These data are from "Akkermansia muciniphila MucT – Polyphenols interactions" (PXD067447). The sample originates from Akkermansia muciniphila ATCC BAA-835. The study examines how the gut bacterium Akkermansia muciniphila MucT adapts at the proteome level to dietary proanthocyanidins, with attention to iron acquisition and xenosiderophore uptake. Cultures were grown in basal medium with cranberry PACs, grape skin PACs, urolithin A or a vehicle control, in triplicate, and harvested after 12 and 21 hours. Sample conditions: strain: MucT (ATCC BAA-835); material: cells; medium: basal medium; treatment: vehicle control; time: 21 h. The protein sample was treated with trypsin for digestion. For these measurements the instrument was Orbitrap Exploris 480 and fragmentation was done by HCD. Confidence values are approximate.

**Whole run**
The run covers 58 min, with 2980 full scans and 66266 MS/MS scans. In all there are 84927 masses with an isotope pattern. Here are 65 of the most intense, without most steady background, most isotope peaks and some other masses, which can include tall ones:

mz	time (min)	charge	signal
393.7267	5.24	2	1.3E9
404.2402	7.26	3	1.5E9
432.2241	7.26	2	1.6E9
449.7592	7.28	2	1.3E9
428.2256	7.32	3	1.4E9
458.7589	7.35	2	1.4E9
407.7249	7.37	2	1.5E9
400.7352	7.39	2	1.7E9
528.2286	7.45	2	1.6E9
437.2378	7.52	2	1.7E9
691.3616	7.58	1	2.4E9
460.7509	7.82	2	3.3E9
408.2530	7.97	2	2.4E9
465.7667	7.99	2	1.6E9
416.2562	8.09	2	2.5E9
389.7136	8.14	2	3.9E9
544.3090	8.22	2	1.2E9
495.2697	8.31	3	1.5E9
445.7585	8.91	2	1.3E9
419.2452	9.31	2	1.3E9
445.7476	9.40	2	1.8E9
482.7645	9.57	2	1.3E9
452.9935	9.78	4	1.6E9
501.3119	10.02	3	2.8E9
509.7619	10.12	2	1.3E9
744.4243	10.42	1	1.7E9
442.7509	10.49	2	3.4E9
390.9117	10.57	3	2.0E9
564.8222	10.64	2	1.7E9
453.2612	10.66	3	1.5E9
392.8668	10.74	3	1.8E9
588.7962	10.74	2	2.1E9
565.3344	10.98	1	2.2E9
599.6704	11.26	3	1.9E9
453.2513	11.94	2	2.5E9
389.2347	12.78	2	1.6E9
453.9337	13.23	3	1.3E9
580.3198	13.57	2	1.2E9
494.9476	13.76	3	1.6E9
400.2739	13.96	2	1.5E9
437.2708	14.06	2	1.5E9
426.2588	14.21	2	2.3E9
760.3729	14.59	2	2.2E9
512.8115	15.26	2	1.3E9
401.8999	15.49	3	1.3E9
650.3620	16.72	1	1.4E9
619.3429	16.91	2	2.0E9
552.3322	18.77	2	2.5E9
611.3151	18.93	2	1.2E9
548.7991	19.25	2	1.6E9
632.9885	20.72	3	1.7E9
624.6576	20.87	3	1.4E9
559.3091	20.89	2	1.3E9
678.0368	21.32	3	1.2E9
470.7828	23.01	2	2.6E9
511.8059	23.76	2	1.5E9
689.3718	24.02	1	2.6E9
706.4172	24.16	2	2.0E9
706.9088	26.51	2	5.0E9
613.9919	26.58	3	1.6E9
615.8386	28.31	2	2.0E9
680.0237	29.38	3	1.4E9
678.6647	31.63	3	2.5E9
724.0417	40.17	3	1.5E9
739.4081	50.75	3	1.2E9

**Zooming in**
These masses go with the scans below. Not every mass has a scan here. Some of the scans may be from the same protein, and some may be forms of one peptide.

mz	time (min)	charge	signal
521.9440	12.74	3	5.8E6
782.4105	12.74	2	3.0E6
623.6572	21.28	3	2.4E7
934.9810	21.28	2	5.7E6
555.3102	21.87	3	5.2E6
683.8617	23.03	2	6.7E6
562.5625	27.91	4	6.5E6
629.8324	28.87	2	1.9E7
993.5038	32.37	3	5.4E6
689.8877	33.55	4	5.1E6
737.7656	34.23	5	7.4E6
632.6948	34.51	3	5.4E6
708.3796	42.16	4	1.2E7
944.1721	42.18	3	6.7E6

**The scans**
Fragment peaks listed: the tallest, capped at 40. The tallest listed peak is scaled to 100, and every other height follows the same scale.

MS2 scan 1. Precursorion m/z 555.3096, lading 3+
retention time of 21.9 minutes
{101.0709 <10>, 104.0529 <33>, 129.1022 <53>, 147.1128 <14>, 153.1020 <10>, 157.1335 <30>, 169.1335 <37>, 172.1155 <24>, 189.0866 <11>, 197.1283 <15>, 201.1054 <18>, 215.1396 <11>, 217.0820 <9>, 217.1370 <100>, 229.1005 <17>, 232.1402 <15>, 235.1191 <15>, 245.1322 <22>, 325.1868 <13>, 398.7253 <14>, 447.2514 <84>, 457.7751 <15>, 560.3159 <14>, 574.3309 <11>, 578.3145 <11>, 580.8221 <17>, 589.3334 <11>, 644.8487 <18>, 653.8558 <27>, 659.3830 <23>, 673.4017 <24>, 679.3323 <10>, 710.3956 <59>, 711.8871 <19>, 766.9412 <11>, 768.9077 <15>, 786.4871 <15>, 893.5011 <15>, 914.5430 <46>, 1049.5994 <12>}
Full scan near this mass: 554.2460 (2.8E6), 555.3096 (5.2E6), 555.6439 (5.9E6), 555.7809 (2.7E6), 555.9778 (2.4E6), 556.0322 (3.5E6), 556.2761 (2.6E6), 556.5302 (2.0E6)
Assignment: MIIEQEEFQKKLK
ID confidence: confident
From: histidine kinase (Amuc_0858, B2UQF6)
What each peak is:
101.0709  Imm-Q
104.0529  Imm-M
129.1022  y1-H2O
147.1128  y1
217.1370  a2
245.1322  b2
580.8221  y9-NH3++
589.3334  y9++
644.8487  y10-H2O++
653.8558  y10++
710.3956  y11++
766.9412  y12++
1049.5994  y8

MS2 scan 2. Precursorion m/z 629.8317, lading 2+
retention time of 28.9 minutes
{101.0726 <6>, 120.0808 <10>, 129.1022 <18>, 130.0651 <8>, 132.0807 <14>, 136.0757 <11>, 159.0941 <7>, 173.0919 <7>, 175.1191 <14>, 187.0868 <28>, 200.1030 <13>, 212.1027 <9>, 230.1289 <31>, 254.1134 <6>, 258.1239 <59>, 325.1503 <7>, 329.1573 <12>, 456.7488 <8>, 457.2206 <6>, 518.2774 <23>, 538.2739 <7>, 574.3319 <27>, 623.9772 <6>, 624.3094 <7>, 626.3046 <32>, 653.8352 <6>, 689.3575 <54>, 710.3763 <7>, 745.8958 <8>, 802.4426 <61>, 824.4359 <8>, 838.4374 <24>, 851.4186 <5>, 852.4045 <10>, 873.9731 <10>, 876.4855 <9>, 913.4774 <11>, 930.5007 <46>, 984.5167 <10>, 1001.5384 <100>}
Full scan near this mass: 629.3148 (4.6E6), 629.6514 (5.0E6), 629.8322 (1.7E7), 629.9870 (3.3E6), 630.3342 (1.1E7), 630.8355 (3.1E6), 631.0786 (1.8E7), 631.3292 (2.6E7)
Assignment: AWAQIDTNALR
ID confidence: confident
From: Alanine racemase (Amuc_1850, B2UN53)
What each peak is:
101.0726  Imm-Q
159.0941  Imm-W
175.1191  y1
200.1030  int. AQ
230.1289  a2
258.1239  b2
329.1573  b3
456.7488  y8-H2O++
457.2206  b4
574.3319  y5
689.3575  y6
802.4426  y7
913.4774  y8-NH3
930.5007  y8
984.5167  y9-NH3
1001.5384  y9

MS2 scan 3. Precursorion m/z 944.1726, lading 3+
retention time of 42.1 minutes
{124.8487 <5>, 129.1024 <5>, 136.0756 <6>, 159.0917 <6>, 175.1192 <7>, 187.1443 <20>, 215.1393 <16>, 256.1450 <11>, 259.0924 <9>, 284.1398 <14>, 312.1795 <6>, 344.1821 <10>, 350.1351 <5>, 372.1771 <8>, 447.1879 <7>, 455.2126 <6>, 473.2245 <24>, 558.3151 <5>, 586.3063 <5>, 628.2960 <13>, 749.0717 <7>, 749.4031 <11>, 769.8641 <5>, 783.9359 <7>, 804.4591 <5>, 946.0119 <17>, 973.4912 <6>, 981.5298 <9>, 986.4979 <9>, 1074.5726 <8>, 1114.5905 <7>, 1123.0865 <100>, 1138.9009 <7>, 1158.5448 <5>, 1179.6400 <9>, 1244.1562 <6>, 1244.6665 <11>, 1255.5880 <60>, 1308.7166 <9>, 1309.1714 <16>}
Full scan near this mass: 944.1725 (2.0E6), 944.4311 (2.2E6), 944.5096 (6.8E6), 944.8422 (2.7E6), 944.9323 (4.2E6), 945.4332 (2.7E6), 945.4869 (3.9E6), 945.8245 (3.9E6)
Assignment: TLEELPWAPADRLVLKEWLEEHR
ID confidence: fairly confident
From: 8-oxo-dGTP diphosphatase (Amuc_0100, B2ULQ1)
What each peak is:
159.0917  Imm-W
175.1192  y1
187.1443  a2
215.1393  b2
256.1450  int. PW-CO
259.0924  int. EE
284.1398  int. PW
312.1795  y2
344.1821  b3
372.1771  int. LEE
455.2126  b4-H2O
473.2245  b4
558.3151  a5
586.3063  b5
804.4591  y12++
946.0119  y15++
981.5298  b17++
1074.5726  b18++
1114.5905  y18-NH3++
1123.0865  y18++
1179.6400  y19++
1244.1562  y20++
1244.6665  y20++ 13C

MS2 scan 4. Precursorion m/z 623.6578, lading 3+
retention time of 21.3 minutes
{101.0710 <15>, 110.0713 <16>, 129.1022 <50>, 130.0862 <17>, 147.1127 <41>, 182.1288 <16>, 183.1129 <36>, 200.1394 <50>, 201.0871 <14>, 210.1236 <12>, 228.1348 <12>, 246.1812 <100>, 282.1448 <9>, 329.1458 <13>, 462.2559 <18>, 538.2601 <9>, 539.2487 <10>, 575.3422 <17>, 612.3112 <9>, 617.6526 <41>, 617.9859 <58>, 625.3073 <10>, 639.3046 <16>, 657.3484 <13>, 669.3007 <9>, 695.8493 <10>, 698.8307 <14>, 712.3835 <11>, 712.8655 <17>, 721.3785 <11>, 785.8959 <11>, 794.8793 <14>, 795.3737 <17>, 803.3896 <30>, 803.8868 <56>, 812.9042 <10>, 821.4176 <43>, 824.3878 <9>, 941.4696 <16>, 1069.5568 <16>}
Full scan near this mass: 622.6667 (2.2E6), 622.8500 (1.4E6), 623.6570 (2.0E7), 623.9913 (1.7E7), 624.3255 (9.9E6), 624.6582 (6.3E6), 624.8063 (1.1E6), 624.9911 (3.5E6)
Assignment: QVAEQMLKDNHITDVK
ID confidence: confident
From: Peptidase membrane zinc metallopeptidase putative (Amuc_0894, B2UQJ2)
What each peak is:
101.0710  a1
110.0713  Imm-H
129.1022  y1-H2O
130.0862  y1-NH3
147.1127  y1
200.1394  a2
201.0871  int. AE
210.1236  b2-H2O
228.1348  b2
246.1812  y2
282.1448  b3-NH3
329.1458  int. AEQ
462.2559  y4
538.2601  b5-H2O
539.2487  b5-NH3
575.3422  y5
617.6526  prec-H2O+++
617.9859  prec-NH3+++
639.3046  b11-NH3++
657.3484  y11++
669.3007  b6-H2O
695.8493  b12-NH3++
712.8655  y12-NH3++
721.3785  y12++
785.8959  y13++
803.3896  b14-H2O++
803.8868  b14-NH3++
812.9042  y14-NH3++
821.4176  y14++
941.4696  y8
1069.5568  y9

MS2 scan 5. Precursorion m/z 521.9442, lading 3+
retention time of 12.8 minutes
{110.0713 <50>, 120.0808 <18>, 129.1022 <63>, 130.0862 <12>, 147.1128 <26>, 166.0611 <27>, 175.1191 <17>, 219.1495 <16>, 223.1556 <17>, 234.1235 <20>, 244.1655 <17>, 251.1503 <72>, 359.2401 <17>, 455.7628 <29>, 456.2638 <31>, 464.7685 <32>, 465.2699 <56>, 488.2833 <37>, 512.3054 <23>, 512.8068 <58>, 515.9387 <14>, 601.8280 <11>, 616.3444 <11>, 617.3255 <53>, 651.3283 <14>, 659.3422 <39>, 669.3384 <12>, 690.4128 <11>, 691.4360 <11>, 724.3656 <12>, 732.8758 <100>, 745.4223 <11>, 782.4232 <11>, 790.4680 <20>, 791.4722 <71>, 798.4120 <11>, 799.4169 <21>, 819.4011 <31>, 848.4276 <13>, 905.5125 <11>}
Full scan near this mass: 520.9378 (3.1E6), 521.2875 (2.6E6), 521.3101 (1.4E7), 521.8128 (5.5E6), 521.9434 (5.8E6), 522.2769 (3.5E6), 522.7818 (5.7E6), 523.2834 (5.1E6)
Assignment: VFDRTAEKEEALR
ID confidence: confident
From: histidine kinase (Amuc_0858, B2UQF6)
What each peak is:
120.0808  Imm-F
175.1191  y1
219.1495  a2
359.2401  y3
488.2833  y4
515.9387  prec-H2O+++
601.8280  y10++
617.3255  y5
659.3422  y11++
724.3656  y12-NH3++
732.8758  y12++
745.4223  y6
819.4011  b7

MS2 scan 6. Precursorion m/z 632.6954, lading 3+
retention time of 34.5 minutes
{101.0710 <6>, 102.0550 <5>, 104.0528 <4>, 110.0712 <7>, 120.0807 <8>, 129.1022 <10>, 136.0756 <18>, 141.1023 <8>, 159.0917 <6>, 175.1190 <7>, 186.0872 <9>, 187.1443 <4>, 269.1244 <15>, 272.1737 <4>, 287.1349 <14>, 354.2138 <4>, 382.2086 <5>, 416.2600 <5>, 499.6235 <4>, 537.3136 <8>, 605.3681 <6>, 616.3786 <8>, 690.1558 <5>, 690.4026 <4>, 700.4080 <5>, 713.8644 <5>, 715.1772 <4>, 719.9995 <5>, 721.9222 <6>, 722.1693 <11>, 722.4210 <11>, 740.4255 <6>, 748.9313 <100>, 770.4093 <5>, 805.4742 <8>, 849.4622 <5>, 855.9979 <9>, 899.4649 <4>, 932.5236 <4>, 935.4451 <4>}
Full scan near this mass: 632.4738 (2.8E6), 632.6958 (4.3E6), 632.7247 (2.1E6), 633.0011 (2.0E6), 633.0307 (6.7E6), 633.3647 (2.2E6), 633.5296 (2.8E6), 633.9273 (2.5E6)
Assignment: ANTIPSNVLTSISARVPR
ID confidence: fairly confident
From: Alanine racemase (Amuc_1850, B2UN53)
What each peak is:
175.1190  y1
186.0872  b2
269.1244  b3-H2O
272.1737  y2
287.1349  b3
354.2138  y3-NH3
382.2086  b4-H2O
700.4080  y13++
740.4255  y14-NH3++
748.9313  y14++
805.4742  y15++
855.9979  y16++

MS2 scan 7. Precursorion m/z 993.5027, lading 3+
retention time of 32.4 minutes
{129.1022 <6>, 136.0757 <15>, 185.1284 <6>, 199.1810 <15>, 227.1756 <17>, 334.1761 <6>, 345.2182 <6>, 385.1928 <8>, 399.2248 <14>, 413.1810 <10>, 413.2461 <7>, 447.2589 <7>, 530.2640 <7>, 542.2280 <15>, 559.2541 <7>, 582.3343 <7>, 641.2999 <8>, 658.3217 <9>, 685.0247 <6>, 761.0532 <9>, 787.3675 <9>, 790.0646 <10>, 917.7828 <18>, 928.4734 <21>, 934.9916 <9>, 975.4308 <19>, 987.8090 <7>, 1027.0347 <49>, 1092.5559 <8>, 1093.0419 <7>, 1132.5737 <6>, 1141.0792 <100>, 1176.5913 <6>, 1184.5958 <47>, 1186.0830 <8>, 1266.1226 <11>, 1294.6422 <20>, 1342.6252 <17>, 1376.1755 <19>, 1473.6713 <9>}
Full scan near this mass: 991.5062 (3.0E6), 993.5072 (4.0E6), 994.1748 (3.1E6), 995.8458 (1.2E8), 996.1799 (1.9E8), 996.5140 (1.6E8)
Assignment: ILYGYSPMPSPYNKELRPTMTLYSR selected as M+1
ID confidence: fairly confident
From: Alanine racemase (Amuc_1850, B2UN53)
What each peak is:
136.0757  Imm-Y
199.1810  a2
227.1756  b2
334.1761  int. LYG
447.2589  b4
559.2541  int. PSPYN
917.7828  y23+++
934.9916  y15++
1027.0347  y17++
1092.5559  y18++
1132.5737  y19-NH3++
1141.0792  y19++
1184.5958  y20++
1266.1226  y21++
1294.6422  y22++
1376.1755  y23++

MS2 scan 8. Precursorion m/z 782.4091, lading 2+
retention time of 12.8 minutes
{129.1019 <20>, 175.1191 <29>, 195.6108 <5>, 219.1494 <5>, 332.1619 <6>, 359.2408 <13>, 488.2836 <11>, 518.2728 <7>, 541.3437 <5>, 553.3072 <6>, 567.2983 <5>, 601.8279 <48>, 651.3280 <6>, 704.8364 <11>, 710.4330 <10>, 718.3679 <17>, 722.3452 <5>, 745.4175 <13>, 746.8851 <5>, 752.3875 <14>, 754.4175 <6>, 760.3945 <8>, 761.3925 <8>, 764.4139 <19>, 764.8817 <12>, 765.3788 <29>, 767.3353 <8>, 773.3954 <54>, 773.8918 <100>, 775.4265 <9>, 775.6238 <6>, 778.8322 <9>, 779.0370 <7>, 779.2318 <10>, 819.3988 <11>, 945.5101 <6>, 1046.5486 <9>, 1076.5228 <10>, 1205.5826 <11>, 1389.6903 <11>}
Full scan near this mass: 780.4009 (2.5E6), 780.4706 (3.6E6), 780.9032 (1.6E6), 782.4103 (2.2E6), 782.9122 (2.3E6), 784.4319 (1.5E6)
Same neutral mass as scan 5, at another charge and at about the same time. The peaks in common include scan 5's b7, y1, y3, y4, y6 and y10++.
Assignment: VFDRTAEKEEALR
ID confidence: confident
From: histidine kinase (Amuc_0858, B2UQF6)
What each peak is:
175.1191  y1
219.1494  a2
359.2408  y3
488.2836  y4
518.2728  b4
601.8279  y10++
745.4175  y6
773.8918  prec-NH3++
819.3988  b7
1046.5486  y9
1205.5826  b10
1389.6903  b12

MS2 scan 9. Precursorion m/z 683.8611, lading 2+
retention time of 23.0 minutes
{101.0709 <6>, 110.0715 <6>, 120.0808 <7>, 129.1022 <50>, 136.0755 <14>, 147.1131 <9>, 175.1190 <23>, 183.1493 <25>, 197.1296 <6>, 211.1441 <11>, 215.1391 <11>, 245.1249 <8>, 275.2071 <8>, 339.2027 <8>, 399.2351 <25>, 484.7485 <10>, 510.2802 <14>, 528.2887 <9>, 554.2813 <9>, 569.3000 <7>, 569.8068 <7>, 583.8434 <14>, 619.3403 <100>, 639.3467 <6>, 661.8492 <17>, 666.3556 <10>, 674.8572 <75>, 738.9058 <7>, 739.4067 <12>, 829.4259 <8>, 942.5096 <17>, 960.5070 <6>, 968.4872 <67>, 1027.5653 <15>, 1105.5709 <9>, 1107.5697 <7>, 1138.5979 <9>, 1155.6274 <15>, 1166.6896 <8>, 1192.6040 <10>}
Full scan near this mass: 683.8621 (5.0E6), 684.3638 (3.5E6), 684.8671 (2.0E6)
Assignment: ELRPTMTLYSR
ID confidence: confident
From: Alanine racemase (Amuc_1850, B2UN53)
What each peak is:
136.0755  Imm-Y
175.1190  y1
215.1391  a2
245.1249  y2-NH3
399.2351  b3
484.7485  y8++
554.2813  y9-NH3++
619.3403  y10++
639.3467  y5
674.8572  prec-H2O++
829.4259  b7
942.5096  b8
968.4872  y8
1105.5709  b9
1107.5697  y9-NH3
1192.6040  b10

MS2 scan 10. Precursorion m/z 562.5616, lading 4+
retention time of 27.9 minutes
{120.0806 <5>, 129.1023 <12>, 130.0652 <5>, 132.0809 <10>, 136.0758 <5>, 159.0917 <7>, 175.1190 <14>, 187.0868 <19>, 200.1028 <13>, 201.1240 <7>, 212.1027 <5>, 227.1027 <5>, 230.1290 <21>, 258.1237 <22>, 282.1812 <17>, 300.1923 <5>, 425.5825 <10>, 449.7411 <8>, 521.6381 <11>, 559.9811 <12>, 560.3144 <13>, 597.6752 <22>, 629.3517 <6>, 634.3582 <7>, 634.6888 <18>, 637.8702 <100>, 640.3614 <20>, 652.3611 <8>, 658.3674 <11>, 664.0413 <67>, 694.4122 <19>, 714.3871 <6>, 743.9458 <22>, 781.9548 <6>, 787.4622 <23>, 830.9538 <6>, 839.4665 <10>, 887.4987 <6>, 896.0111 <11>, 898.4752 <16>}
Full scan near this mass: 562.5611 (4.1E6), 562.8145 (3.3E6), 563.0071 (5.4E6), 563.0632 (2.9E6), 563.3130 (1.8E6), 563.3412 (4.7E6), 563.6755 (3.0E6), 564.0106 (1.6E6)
Assignment: AWAQIDTNALRHNLNVVRR
ID confidence: fairly confident
From: Alanine racemase (Amuc_1850, B2UN53)
What each peak is:
159.0917  Imm-W
175.1190  y1
230.1290  a2
258.1237  b2
521.6381  y13+++
559.9811  y14+++
560.3144  y14+++ 13C
597.6752  y15+++
640.3614  y16+++
664.0413  y17+++
781.9548  y13++
830.9538  y14-NH3++
839.4665  y14++
887.4987  y15-NH3++
896.0111  y15++

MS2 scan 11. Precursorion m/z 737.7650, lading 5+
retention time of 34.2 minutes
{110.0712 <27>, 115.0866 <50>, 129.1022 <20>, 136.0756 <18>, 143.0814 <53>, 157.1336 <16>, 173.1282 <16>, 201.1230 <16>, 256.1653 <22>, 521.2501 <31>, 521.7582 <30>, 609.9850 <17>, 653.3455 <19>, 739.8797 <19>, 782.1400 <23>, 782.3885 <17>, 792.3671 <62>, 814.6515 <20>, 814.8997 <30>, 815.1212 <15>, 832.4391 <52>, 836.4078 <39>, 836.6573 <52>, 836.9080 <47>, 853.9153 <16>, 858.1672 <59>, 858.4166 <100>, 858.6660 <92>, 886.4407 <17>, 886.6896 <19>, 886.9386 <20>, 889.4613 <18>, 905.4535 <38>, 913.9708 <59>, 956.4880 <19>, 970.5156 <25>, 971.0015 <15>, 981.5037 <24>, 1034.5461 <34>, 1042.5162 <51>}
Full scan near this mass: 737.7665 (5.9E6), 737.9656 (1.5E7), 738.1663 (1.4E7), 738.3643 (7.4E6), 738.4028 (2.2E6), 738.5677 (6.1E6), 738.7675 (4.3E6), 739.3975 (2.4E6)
Assignment: AALSSMEEAEHFNSLGALYGKTVHVHLGVDTGMGR
ID confidence: fairly confident
From: Alanine racemase (Amuc_1850, B2UN53)
What each peak is:
110.0712  Imm-H
115.0866  a2
136.0756  Imm-Y
143.0814  b2
173.1282  int. LS-CO
201.1230  int. LS
256.1653  b3
521.2501  y5
521.7582  y10++
739.8797  y14++
792.3671  y8
832.4391  y16++
889.4613  y25+++
905.4535  y9
913.9708  y17++
970.5156  y18++
1034.5461  y20++
1042.5162  y10

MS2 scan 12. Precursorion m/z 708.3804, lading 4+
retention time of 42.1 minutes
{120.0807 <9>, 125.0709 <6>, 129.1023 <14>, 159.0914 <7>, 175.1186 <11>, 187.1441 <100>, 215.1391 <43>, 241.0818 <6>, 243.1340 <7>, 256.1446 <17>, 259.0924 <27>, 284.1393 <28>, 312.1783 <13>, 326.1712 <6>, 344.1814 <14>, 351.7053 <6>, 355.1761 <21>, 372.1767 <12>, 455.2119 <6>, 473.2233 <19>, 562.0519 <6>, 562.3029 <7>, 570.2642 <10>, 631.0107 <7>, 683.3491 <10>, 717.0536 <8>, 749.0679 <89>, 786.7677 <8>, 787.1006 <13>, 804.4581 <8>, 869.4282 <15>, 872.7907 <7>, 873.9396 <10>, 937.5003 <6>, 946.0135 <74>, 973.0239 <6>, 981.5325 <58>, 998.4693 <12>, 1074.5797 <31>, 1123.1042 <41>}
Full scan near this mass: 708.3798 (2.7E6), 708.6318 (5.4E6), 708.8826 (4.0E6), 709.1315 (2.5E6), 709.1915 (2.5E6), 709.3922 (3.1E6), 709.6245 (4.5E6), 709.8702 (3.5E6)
Same neutral mass as scan 3, in a different charge state and at about the same time. The peaks in common include that scan's b4, b17++, b18++, y1, y2, y12++, y15++ and y18++.
Assignment: TLEELPWAPADRLVLKEWLEEHR
ID confidence: confident
From: 8-oxo-dGTP diphosphatase (Amuc_0100, B2ULQ1)
What each peak is:
159.0914  Imm-W
175.1186  y1
187.1441  a2
215.1391  b2
241.0818  int. EE-H2O
243.1340  int. LE
256.1446  int. PW-CO
259.0924  int. EE
284.1393  int. PW
312.1783  y2
326.1712  b3-H2O
344.1814  b3
355.1761  int. PWA
372.1767  int. LEE
455.2119  b4-H2O
473.2233  b4
570.2642  y4
631.0107  y15+++
749.0679  y18+++
786.7677  y19+++
787.1006  y19+++ 13C
804.4581  y12++
872.7907  y21+++
937.5003  y15-NH3++
946.0135  y15++
973.0239  b17-NH3++
981.5325  b17++
998.4693  y7
1074.5797  b18++
1123.1042  y18++

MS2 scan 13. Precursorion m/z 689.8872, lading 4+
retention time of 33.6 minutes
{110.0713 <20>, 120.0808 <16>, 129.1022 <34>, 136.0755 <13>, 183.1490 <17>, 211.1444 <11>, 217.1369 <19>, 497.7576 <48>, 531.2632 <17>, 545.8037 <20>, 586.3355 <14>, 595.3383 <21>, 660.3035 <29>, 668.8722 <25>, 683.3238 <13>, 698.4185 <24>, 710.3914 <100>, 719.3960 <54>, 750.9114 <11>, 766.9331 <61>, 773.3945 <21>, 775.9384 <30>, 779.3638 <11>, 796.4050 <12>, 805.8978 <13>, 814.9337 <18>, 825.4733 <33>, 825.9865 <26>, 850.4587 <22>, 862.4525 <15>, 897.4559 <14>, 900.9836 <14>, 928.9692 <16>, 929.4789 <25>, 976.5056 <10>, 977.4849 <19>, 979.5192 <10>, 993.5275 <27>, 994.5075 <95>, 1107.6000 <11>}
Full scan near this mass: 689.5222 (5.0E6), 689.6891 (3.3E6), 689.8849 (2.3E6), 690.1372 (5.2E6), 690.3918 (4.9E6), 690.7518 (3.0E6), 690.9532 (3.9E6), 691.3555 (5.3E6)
Assignment: IRLESVPGHTVFTIVIPTINNHGKN
ID confidence: fairly confident
From: histidine kinase (Amuc_0858, B2UQF6)
What each peak is:
110.0713  Imm-H
120.0808  Imm-F
183.1490  int. IP-CO
211.1444  int. IP
497.7576  y9++
545.8037  b10++
586.3355  b11-H2O++
595.3383  b11++
668.8722  b12++
683.3238  y6
698.4185  b6
710.3914  b13-H2O++
719.3960  b13++
766.9331  b14-H2O++
775.9384  b14++
796.4050  y7
825.4733  b15++
897.4559  y8
976.5056  y9-H2O
977.4849  y9-NH3
994.5075  y9
1107.6000  y10

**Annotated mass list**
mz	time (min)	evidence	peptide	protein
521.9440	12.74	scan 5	VFDRTAEKEEALR	histidine kinase (B2UQF6)
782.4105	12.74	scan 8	VFDRTAEKEEALR	histidine kinase (B2UQF6)
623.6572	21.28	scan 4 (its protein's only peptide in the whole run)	QVAEQMLKDNHITDVK	Peptidase membrane zinc metallopeptidase putative (B2UQJ2) (rests on one peptide)
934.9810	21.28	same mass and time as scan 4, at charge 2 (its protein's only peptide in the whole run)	QVAEQMLKDNHITDVK	Peptidase membrane zinc metallopeptidase putative (B2UQJ2) (rests on one peptide)
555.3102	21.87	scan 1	MIIEQEEFQKKLK	histidine kinase (B2UQF6)
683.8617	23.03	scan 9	ELRPTMTLYSR	Alanine racemase (B2UN53)
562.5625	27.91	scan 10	AWAQIDTNALRHNLNVVRR	Alanine racemase (B2UN53)
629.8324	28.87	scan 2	AWAQIDTNALR	Alanine racemase (B2UN53)
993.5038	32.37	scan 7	ILYGYSPMPSPYNKELRPTMTLYSR selected as M+1	Alanine racemase (B2UN53)
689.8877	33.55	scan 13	IRLESVPGHTVFTIVIPTINNHGKN	histidine kinase (B2UQF6)
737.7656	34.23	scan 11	AALSSMEEAEHFNSLGALYGKTVHVHLGVDTGMGR	Alanine racemase (B2UN53)
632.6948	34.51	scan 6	ANTIPSNVLTSISARVPR	Alanine racemase (B2UN53)
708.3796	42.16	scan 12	TLEELPWAPADRLVLKEWLEEHR	8-oxo-dGTP diphosphatase (B2ULQ1)
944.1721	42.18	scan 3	TLEELPWAPADRLVLKEWLEEHR	8-oxo-dGTP diphosphatase (B2ULQ1)

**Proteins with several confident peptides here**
- Scans 1, 5, 8 and 13: 3 peptides of histidine kinase (Amuc_0858, B2UQF6). These scans cover residues 1-13, 146-158 and 456-480 of its 480 residues.
- Scans 2, 6, 7, 9, 10 and 11: 6 peptides of Alanine racemase (Amuc_1850, B2UN53). These scans cover residues 9-27, 103-137, 224-248 and 347-364 of its 367 residues.